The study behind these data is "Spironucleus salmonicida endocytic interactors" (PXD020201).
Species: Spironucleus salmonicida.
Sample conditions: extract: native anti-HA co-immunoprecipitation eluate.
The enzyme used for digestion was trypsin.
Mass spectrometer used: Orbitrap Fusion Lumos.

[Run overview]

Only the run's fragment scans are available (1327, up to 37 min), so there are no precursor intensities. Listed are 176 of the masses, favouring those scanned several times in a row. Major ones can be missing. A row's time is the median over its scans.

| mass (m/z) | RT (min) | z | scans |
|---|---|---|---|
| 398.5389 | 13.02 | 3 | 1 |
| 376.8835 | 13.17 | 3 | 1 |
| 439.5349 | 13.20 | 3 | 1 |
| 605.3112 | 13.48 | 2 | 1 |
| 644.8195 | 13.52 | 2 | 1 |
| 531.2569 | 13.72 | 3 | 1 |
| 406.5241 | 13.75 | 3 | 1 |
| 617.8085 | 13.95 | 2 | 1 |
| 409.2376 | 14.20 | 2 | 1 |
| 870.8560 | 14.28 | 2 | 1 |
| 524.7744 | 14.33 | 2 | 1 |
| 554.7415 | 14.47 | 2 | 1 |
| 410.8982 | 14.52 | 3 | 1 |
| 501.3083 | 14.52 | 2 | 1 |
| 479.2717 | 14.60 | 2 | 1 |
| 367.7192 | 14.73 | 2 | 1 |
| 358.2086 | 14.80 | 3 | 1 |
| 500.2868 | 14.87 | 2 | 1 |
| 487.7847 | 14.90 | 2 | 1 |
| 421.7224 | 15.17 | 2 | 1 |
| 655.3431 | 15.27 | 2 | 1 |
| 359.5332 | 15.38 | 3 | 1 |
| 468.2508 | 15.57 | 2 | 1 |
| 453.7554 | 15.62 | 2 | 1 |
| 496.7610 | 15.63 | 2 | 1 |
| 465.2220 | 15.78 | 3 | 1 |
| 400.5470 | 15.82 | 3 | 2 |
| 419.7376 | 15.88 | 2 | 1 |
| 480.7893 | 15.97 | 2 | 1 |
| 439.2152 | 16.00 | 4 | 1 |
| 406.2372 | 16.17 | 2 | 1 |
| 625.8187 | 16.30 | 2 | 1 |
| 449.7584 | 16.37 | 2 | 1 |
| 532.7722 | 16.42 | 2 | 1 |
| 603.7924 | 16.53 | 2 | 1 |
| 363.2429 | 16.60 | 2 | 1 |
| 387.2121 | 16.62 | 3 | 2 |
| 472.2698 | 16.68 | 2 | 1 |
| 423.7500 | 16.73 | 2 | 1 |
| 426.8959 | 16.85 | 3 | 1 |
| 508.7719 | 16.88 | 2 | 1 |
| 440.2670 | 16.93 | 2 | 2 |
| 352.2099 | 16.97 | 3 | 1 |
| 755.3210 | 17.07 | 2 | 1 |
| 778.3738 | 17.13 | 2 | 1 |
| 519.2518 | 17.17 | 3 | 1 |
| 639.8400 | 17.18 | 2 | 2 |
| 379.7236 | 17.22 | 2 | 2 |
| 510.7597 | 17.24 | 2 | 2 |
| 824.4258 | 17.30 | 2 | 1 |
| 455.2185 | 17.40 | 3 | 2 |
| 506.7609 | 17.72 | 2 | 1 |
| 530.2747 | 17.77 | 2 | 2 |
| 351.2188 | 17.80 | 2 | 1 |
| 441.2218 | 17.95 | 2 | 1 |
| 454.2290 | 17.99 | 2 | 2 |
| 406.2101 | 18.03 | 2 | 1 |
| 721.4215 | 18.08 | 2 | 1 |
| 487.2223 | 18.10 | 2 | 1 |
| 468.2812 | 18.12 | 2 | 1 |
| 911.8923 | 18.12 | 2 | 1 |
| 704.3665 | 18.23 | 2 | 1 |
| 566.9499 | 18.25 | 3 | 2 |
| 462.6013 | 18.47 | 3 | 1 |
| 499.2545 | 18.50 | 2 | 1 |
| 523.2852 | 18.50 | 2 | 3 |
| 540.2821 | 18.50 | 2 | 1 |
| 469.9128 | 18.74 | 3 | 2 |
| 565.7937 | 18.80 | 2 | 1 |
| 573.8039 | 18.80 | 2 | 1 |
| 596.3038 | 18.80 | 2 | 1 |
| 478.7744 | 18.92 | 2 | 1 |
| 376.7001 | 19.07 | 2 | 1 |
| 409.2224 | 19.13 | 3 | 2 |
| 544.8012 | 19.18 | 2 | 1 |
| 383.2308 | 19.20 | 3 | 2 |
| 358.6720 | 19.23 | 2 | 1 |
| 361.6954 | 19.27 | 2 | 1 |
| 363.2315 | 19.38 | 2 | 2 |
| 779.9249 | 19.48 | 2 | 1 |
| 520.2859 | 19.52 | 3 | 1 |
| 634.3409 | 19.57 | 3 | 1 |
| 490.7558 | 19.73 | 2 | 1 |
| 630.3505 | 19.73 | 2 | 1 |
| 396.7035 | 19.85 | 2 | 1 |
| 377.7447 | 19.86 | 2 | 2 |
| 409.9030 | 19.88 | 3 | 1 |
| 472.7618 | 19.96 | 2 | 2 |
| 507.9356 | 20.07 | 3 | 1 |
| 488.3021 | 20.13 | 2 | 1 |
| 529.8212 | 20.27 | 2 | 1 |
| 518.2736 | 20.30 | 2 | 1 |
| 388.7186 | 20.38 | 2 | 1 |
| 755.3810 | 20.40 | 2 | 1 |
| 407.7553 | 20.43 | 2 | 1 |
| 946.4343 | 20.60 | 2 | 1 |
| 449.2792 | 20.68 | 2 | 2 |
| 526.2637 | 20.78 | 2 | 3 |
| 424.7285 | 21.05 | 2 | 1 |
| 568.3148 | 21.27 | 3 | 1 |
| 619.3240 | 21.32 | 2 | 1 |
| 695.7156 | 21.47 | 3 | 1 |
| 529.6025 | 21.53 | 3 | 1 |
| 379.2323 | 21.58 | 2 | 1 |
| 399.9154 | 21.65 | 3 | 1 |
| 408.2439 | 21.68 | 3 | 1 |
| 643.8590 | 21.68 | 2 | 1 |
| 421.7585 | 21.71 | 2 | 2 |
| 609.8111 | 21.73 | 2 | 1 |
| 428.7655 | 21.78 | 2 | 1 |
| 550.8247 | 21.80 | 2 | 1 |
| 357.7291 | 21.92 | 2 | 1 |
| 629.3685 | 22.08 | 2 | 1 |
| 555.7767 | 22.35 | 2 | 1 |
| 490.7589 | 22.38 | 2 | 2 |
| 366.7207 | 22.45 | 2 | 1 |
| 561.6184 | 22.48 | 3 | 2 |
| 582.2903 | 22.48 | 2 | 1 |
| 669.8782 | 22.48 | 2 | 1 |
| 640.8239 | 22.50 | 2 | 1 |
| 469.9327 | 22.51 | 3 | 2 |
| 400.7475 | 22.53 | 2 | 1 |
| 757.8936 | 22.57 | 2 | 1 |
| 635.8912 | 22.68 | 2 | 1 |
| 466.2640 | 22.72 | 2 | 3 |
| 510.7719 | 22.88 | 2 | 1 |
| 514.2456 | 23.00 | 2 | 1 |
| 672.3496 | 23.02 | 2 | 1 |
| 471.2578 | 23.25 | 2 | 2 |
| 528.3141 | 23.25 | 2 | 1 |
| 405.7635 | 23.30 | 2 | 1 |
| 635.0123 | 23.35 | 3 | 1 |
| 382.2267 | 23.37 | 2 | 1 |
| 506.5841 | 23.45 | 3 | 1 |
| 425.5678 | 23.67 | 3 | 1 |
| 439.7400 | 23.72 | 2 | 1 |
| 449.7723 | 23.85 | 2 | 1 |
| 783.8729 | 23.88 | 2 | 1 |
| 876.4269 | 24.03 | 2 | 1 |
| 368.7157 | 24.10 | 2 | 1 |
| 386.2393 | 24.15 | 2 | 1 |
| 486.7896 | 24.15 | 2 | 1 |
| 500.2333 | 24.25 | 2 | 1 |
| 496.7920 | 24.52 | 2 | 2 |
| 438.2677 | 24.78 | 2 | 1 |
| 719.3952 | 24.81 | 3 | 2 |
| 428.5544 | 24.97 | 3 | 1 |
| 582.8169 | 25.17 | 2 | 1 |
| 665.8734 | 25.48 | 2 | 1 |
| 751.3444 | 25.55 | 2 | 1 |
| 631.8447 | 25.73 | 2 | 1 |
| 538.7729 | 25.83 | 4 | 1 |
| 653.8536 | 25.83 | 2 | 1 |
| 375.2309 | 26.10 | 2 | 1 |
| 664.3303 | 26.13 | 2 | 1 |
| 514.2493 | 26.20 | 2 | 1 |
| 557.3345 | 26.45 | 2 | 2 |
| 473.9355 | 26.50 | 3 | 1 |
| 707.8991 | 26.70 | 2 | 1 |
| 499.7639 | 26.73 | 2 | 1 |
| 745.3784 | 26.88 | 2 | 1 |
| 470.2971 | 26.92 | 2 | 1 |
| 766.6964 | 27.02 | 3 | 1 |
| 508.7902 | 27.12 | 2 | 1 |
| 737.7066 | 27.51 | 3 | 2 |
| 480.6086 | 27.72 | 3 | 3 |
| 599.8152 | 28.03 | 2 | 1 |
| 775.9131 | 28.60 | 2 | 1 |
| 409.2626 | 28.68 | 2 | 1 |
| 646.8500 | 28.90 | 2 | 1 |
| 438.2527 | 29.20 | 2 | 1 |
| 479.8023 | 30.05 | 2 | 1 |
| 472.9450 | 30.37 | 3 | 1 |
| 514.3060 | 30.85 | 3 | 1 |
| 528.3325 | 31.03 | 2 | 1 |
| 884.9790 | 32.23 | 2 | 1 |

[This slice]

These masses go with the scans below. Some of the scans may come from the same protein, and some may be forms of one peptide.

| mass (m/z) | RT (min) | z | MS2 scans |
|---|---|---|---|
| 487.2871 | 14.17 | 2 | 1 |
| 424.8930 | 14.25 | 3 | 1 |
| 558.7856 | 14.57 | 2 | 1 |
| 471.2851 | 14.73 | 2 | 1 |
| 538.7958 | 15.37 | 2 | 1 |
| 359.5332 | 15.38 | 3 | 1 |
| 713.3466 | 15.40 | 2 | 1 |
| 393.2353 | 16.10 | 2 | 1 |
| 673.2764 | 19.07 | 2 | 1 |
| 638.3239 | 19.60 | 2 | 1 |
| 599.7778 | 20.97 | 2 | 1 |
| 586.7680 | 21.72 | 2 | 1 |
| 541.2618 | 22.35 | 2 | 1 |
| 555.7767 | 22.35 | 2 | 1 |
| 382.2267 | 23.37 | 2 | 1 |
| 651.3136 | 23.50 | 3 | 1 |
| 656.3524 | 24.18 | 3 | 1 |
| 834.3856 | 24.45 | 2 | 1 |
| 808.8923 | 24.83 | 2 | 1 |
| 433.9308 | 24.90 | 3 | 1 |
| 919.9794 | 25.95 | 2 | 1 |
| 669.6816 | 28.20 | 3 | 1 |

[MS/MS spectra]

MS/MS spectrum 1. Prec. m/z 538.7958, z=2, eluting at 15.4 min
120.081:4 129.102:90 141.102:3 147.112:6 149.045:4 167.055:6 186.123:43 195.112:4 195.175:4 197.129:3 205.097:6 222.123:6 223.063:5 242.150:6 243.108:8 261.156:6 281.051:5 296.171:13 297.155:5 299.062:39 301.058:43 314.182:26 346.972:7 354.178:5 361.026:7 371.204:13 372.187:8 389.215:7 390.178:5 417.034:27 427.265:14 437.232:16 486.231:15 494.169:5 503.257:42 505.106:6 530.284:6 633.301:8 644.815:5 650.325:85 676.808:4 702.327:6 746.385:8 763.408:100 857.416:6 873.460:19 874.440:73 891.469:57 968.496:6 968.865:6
Fragment assignments: 147.112 (y1 +K); 261.156 (y2 +N); 389.215 (y3 +Q); 503.257 (y4 +N); 650.325 (y5 +F); 763.408 (y6 +L); 891.469 (y7 +Q); 186.123 (b2 +GK); 314.182 (b3 +Q); 427.265 (b4 +L); 129.102 (y1-H2O); 371.204 (y3-H2O); 372.187 (y3-NH3); 486.231 (y4-NH3); 633.301 (y5-NH3); 746.385 (y6-NH3); 874.440 (y7-NH3); 296.171 (b3-H2O); 297.155 (b3-NH3); 530.284 (precursor-NH3^2+); 242.150 (int. QL); 243.108 (int. NQ); 390.178 (int. FNQ); 120.081 (imm F)
Proposed peptide: GKQLFNQNK
Conf.: confident, 99%

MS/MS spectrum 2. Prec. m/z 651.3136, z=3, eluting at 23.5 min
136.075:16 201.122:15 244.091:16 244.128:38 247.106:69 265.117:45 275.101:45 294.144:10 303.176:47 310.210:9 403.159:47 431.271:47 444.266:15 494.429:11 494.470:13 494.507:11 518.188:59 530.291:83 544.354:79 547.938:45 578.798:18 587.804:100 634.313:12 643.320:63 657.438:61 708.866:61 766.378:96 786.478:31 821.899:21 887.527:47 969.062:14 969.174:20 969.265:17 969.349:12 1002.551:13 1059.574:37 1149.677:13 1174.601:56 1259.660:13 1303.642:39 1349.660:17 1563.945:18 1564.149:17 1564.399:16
Fragment assignments: 303.176 (y3 +GAR); 431.271 (y4 +K); 544.354 (y5 +L); 657.438 (y6 +I); 786.478 (y7 +E); 887.527 (y8 +T); 444.266 (y8^2+); 1002.551 (y9 +D); 1059.574 (y10 +G); 530.291 (y10^2+); 1174.601 (y11 +D); 587.804 (y11^2+); 1303.642 (y12 +E); 708.866 (y13^2+ +I); 766.378 (y14^2+ +D); 578.798 (y11-H2O^2+); 643.320 (y12-H2O^2+); 821.899 (y15-NH3^2+); 275.101 (b2-H2O); 403.159 (b3-H2O); 518.188 (b4-H2O); 265.117 (a2); 244.091 (int. QD); 136.075 (imm Y)
Proposed peptide: EYQDIEDGDTEILKGAR
Conf.: confident, 99%

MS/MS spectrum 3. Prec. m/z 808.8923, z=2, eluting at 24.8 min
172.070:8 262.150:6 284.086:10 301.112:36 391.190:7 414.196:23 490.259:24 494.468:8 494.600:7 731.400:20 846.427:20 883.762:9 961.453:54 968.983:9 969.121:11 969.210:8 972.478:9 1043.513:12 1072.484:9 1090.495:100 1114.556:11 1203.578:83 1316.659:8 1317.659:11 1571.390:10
Fragment assignments: 262.150 (y2 +SR); 391.190 (y3 +E); 490.259 (y4 +V); 731.400 (y6 +QI); 846.427 (y7 +D); 961.453 (y8 +D); 1090.495 (y9 +E); 1203.578 (y10 +L); 1316.659 (y11 +L); 172.070 (b2 +GN); 301.112 (b3 +E); 414.196 (b4 +L); 1072.484 (y9-H2O); 284.086 (b3-NH3); 1317.659 (y11 isotope)
Proposed peptide: GNELLEDDQIVESR
Conf.: confident, 99%

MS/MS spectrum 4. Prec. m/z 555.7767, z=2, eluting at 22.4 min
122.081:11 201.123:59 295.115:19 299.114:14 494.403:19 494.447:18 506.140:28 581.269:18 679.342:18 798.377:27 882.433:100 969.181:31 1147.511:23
Fragment assignments: 581.269 (y4); 882.433 (y7 +STI); 201.123 (a2)
Proposed peptide: DISTIENYR
Conf.: fairly confident, 90%

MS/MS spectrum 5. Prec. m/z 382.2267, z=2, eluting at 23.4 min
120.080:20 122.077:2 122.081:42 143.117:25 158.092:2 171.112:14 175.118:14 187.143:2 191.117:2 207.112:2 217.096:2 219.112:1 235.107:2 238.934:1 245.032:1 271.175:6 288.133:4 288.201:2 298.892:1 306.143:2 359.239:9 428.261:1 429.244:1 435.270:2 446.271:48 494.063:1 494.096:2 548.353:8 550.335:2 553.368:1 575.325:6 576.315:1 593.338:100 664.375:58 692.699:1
Fragment assignments: 175.118 (y1 +R); 288.201 (y2 +L); 359.239 (y3 +A); 446.271 (y4 +S); 219.112 (b2 +FA); 158.092 (y1-NH3); 271.175 (y2-NH3); 428.261 (y4-H2O); 429.244 (y4-NH3); 191.117 (a2); 120.080 (imm F)
Proposed peptide: FAVSALR
Conf.: confident, 99%

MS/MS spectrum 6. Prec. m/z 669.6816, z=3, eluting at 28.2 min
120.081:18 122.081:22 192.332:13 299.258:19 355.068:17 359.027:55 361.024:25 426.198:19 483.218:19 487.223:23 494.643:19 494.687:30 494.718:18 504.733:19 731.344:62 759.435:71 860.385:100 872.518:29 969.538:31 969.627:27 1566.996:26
Fragment assignments: 759.435 (y7); 872.518 (y8 +I); 487.223 (b4); 731.344 (b6 +PF); 860.385 (b7 +E); 120.081 (imm F)
Proposed peptide: TRNDPFEFQIGQSQVIK
Conf.: fairly confident, 90%

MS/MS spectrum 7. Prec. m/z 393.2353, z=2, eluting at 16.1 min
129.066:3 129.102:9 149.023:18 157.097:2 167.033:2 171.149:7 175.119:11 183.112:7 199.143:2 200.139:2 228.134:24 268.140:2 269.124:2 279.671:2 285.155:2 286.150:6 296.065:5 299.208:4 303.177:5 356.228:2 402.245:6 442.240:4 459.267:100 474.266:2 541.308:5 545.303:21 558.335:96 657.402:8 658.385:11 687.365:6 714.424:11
Fragment assignments: 175.119 (y1 +R); 303.177 (y2 +Q); 402.245 (y3 +V); 459.267 (y4 +G); 558.335 (y5 +V); 279.671 (y5^2+); 657.402 (y6 +V); 714.424 (y7 +G); 129.066 (b2 +AG); 228.134 (b3 +V); 286.150 (y2-NH3); 442.240 (y4-NH3); 541.308 (y5-NH3); 200.139 (a3); 129.102 (int. GV-CO); 157.097 (int. GV); 171.149 (int. VV-CO); 199.143 (int. VV); 285.155 (int. GVQ)
Proposed peptide: AGVVGVQR
Conf.: confident, 99%

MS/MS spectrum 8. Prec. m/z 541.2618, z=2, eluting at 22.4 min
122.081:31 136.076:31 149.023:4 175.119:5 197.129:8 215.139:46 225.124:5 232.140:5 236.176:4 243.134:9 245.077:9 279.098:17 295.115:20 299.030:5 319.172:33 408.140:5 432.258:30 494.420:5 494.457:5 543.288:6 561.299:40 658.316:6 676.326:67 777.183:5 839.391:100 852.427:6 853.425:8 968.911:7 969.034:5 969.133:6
Fragment assignments: 175.119 (y1 +R); 232.140 (y2 +G); 319.172 (y3 +S); 432.258 (y4 +I); 561.299 (y5 +E); 676.326 (y6 +D); 839.391 (y7 +Y); 243.134 (b2 +EL); 543.288 (y5-H2O); 658.316 (y6-H2O); 225.124 (b2-H2O); 215.139 (a2); 245.077 (int. DE); 279.098 (int. YD); 408.140 (int. YDE); 136.076 (imm Y)
Proposed peptide: ELYDEISGR
Conf.: confident, 99%

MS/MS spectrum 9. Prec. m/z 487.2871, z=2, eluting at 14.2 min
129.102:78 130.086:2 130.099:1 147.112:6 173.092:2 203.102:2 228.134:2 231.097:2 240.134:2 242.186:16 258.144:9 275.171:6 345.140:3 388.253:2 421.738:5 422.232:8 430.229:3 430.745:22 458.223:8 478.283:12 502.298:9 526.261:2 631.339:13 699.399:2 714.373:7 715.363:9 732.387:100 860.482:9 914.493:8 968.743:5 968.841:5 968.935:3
Fragment assignments: 147.112 (y1 +K); 275.171 (y2 +Q); 388.253 (y3 +L); 502.298 (y4 +N); 631.339 (y5 +E); 732.387 (y6 +T); 860.482 (y7 +K); 430.745 (y7^2+); 242.186 (b2 +LK); 699.399 (b6); 129.102 (y1-H2O); 130.086 (y1-NH3); 258.144 (y2-NH3); 714.373 (y6-H2O); 715.363 (y6-NH3); 421.738 (y7-H2O^2+); 422.232 (y7-NH3^2+); 478.283 (precursor-H2O^2+); 203.102 (int. TE-CO); 228.134 (int. NL); 231.097 (int. TE); 345.140 (int. TEN); 458.223 (int. TENL)
Proposed peptide: LKTENLQK
Conf.: confident, 99%

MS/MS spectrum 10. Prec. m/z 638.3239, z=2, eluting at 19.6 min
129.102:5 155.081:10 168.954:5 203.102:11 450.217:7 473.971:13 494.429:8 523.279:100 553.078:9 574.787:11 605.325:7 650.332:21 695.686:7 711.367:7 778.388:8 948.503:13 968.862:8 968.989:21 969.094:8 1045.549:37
Fragment assignments: 450.217 (y4); 650.332 (y6 +SI); 778.388 (y7 +Q); 948.503 (y9 +GI); 1045.549 (y10 +P); 523.279 (y10^2+); 129.102 (y1-H2O); 203.102 (a2); 155.081 (int. PG)
Proposed peptide: TEPGIQSIDTSK
Conf.: fairly confident, 90%

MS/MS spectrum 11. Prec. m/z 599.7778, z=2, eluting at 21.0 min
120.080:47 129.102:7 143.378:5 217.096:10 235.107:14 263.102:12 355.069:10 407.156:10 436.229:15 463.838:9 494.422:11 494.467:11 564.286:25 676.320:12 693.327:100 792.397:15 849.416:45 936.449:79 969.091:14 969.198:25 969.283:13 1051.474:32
Fragment assignments: 436.229 (y3 +FNR); 564.286 (y4 +Q); 693.327 (y5 +E); 792.397 (y6 +V); 849.416 (y7 +G); 936.449 (y8 +S); 1051.474 (y9 +D); 263.102 (b2 +FD); 407.156 (b4 +SG); 235.107 (a2); 120.080 (imm F)
Proposed peptide: FDSGVEQFNR
Conf.: confident, 99%

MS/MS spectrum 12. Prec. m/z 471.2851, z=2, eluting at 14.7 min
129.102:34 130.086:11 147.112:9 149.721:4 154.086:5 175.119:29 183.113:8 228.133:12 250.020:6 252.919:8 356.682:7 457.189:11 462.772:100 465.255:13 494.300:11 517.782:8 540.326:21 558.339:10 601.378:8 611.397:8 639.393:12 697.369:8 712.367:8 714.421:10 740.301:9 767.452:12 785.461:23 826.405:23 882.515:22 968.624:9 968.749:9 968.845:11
Relative to scan 7, the neutral mass is about 156.10 Da heavier. Shared peaks include scan 7's y1, y5 and y7.
Fragment assignments: 175.119 (y1 +R); 558.339 (y5); 714.421 (y7 +GV); 785.461 (y8 +A); 540.326 (b6); 639.393 (b7 +V); 767.452 (b8 +Q); 611.397 (a7); 462.772 (precursor-NH3^2+); 228.133 (int. VQ)
Proposed peptide: RAGVVGVQR
Conf.: confident, 99%

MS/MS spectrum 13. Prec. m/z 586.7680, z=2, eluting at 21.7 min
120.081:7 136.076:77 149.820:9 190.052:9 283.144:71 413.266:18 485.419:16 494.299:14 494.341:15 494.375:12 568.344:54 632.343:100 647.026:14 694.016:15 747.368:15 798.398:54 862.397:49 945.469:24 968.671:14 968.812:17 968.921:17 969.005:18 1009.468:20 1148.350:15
Fragment assignments: 632.343 (y5); 747.368 (y6 +D); 862.397 (y7 +D); 1009.468 (y8 +F); 568.344 (y5-CH4SO); 798.398 (y7-CH4SO); 945.469 (y8-CH4SO); 283.144 (a2); 120.081 (imm F); 136.076 (imm Y)
Proposed peptide: YFDDPM[+15.9949]LQK
Conf.: confident, 99%

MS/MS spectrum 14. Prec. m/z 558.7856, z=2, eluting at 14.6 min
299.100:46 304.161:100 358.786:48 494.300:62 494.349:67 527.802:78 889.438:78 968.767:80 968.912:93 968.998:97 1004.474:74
Fragment assignments: 304.161 (y2 +ER); 889.438 (y7)
Proposed peptide: INDNLKDER
Conf.: tentative, 60%

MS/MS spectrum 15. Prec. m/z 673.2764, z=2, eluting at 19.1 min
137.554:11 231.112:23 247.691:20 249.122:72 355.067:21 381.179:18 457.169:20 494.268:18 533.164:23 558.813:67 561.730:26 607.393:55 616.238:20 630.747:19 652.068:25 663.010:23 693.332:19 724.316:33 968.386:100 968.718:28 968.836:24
Fragment assignments: 381.179 (y3 +M[+15.9949]SK); 494.268 (y4 +L); 724.316 (y6 +DD); 968.386 (y8 +DE); 249.122 (a2)
Proposed peptide: EFTDEDDLM[+15.9949]SK
Conf.: fairly confident, 90%

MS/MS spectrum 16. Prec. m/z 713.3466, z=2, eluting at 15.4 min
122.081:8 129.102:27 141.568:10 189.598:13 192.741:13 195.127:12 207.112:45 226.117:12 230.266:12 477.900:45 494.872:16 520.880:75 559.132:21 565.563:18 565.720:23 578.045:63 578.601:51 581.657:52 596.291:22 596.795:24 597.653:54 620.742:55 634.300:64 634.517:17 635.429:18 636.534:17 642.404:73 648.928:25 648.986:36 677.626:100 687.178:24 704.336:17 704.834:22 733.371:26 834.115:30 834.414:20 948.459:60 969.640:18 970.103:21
Fragment assignments: 634.300 (y5); 733.371 (y6 +V); 834.414 (y7 +T); 948.459 (y8 +N); 596.291 (y10^2+ +DK); 129.102 (y1-H2O); 207.112 (a2); 704.336 (precursor-H2O^2+); 704.834 (precursor-NH3^2+); 596.795 (y10^2+ isotope)
Proposed peptide: SFDKNTVTEQEK
Conf.: fairly confident, 90%

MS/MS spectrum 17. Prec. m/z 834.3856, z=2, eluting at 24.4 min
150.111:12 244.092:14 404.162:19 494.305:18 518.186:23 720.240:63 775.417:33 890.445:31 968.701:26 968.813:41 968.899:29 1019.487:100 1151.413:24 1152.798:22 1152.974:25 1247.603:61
Relative to scan 2, this peptide measures about 284.16 Da lighter. Moved by the same mass: that scan's y10 to 775.417 (y7 here), y11 to 890.445 (y8 here), y12 to 1019.487 (y9 here).
Fragment assignments: 775.417 (y7); 890.445 (y8 +D); 1019.487 (y9 +E); 1247.603 (y11 +DI); 518.186 (b4-H2O); 244.092 (int. QD)
Proposed peptide: EYQDIEDGDTEILK
Conf.: fairly confident, 90%

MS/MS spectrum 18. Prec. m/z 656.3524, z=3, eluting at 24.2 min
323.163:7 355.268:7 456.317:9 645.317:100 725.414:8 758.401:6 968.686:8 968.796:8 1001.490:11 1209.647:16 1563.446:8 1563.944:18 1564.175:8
Fragment assignments: 645.317 (y6); 323.163 (y6^2+); 758.401 (y7 +I); 1001.490 (y9 +DQ); 355.268 (b3 +KII); 456.317 (b4 +T); 725.414 (b7 +PGD); 1209.647 (b11)
Proposed peptide: KIITPGDLQDQIPSENAK
Conf.: fairly confident, 90%

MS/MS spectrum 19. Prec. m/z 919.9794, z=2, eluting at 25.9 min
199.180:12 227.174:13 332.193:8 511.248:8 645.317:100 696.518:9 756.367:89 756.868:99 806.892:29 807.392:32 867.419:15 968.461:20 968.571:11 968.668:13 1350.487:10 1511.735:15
Fragment assignments: 332.193 (y3 +NAK); 645.317 (y6 +PSE); 1511.735 (y14); 756.367 (y14^2+); 806.892 (y15^2+ +T); 227.174 (b2 +II); 199.180 (a2); 511.248 (int. PGDLQ); 756.868 (y14^2+ isotope); 807.392 (y15^2+ isotope)
Proposed peptide: IITPGDLQDQIPSENAK
Conf.: fairly confident, 90%

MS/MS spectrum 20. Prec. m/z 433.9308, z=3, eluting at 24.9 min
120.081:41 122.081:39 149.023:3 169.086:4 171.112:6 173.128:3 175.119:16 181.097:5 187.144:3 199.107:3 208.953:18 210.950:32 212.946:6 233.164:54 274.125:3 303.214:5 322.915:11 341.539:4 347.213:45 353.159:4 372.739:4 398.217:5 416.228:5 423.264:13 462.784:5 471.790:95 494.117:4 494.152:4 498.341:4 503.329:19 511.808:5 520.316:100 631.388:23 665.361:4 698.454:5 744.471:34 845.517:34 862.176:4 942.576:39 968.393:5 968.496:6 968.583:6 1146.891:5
Fragment assignments: 175.119 (y1 +R); 303.214 (y2 +K); 503.329 (y4 +SL); 631.388 (y5 +Q); 744.471 (y6 +I); 372.739 (y6^2+); 845.517 (y7 +T); 423.264 (y7^2+); 942.576 (y8 +P); 471.790 (y8^2+); 520.316 (y9^2+ +P); 347.213 (y9^3+); 462.784 (y8-H2O^2+); 233.164 (a2); 171.112 (int. PT-CO); 181.097 (int. PT-H2O); 199.107 (int. PT); 120.081 (imm F)
Proposed peptide: FIPPTIQSLKR
Conf.: confident, 99%

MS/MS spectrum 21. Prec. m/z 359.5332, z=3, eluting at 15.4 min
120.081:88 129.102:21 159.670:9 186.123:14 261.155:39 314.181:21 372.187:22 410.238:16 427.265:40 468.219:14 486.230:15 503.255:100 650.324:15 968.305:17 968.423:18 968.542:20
The same neutral mass as scan 1, at another charge and at about the same time. Shared peaks include scan 1's b2, b3, b4, y2, y4 and y5.
Fragment assignments: 261.155 (y2 +NK); 503.255 (y4 +NQ); 650.324 (y5 +F); 186.123 (b2 +GK); 314.181 (b3 +Q); 427.265 (b4 +L); 129.102 (y1-H2O); 372.187 (y3-NH3); 486.230 (y4-NH3); 410.238 (b4-NH3); 120.081 (imm F)
Proposed peptide: GKQLFNQNK
Conf.: confident, 99%

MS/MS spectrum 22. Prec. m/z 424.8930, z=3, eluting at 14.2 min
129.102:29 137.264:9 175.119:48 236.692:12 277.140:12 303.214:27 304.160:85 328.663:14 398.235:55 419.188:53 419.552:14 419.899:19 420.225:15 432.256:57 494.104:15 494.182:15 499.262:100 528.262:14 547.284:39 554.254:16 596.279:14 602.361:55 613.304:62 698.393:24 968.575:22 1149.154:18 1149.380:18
Fragment assignments: 175.119 (y1 +R); 304.160 (y2 +E); 419.188 (y3 +D); 547.284 (y4 +K); 499.262 (b4); 613.304 (b5 +N); 596.279 (b5-NH3)
Proposed peptide: RINDNLKDER
Conf.: confident, 99%

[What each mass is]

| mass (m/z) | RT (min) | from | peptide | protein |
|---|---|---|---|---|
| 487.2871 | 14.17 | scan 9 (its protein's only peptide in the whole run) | LKTENLQK | Uncharacterized protein (V6LH32) (rests on one peptide) |
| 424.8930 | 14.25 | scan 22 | RINDNLKDER | Annexin 10 (V6LH54) |
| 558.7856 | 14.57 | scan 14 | INDNLKDER (uncertain) | Annexin 10 (V6LH54), if the peptide is right |
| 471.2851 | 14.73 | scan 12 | RAGVVGVQR | Ribosomal protein S18 (V6LNK0) |
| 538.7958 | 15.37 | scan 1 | GKQLFNQNK | peptidylprolyl isomerase (V6LN68) |
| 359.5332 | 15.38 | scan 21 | GKQLFNQNK | peptidylprolyl isomerase (V6LN68) |
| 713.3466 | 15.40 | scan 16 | SFDKNTVTEQEK | Vacuolar ATP synthase subunit H (V6LXY0) |
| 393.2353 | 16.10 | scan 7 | AGVVGVQR | Ribosomal protein S18 (V6LNK0) |
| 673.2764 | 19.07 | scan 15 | EFTDEDDLM[+15.9949]SK | peptidylprolyl isomerase (V6LN68) |
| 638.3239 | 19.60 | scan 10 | TEPGIQSIDTSK | peptidylprolyl isomerase (V6LN68) |
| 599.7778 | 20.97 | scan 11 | FDSGVEQFNR | V-type proton ATPase subunit C (V6LCQ3) |
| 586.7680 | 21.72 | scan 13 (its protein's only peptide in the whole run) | YFDDPM[+15.9949]LQK | Leucine carboxyl methyltransferase 1 (V6LJ81) (rests on one peptide) |
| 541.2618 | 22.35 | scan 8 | ELYDEISGR | Vacuolar ATP synthase subunit H (V6LXY0) |
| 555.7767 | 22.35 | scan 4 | DISTIENYR | Vacuolar ATP synthase subunit H (V6LXY0) |
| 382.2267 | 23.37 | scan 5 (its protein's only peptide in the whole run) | FAVSALR | DNA helicase (V6LRV1) (rests on one peptide) |
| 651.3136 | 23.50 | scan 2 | EYQDIEDGDTEILKGAR | V-type proton ATPase subunit C (V6LCQ3) |
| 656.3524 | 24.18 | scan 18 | KIITPGDLQDQIPSENAK | peptidylprolyl isomerase (V6LN68) |
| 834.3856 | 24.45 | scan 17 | EYQDIEDGDTEILK | V-type proton ATPase subunit C (V6LCQ3) |
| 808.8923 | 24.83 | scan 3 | GNELLEDDQIVESR | peptidylprolyl isomerase (V6LN68) |
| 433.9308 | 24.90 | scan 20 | FIPPTIQSLKR | V-type proton ATPase subunit C (V6LCQ3) |
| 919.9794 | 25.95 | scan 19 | IITPGDLQDQIPSENAK | peptidylprolyl isomerase (V6LN68) |
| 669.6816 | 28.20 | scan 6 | TRNDPFEFQIGQSQVIK | peptidylprolyl isomerase (V6LN68) |

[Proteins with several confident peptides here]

- Scans 1, 3, 6, 10, 15, 18, 19 and 21: 7 peptides of peptidylprolyl isomerase (SS50377_14235, V6LN68). These scans cover residues 31-48, 68-84, 157-165, 176-189, 225-235 and 300-311 of its 319 residues.
- Scans 2, 11, 17 and 20: 4 peptides of V-type proton ATPase subunit C (SS50377_19175, V6LCQ3). These scans cover residues 96-106, 108-117 and 226-242 of its 341 residues.
- Scans 4, 8 and 16: 3 peptides of Vacuolar ATP synthase subunit H (SS50377_14227, V6LXY0). These scans cover residues 9-20, 269-277 and 280-288 of its 403 residues.
- Scans 7 and 12: 2 peptides of Ribosomal protein S18 (SS50377_18183, V6LNK0). These scans cover residues 143-151 of its 153 residues.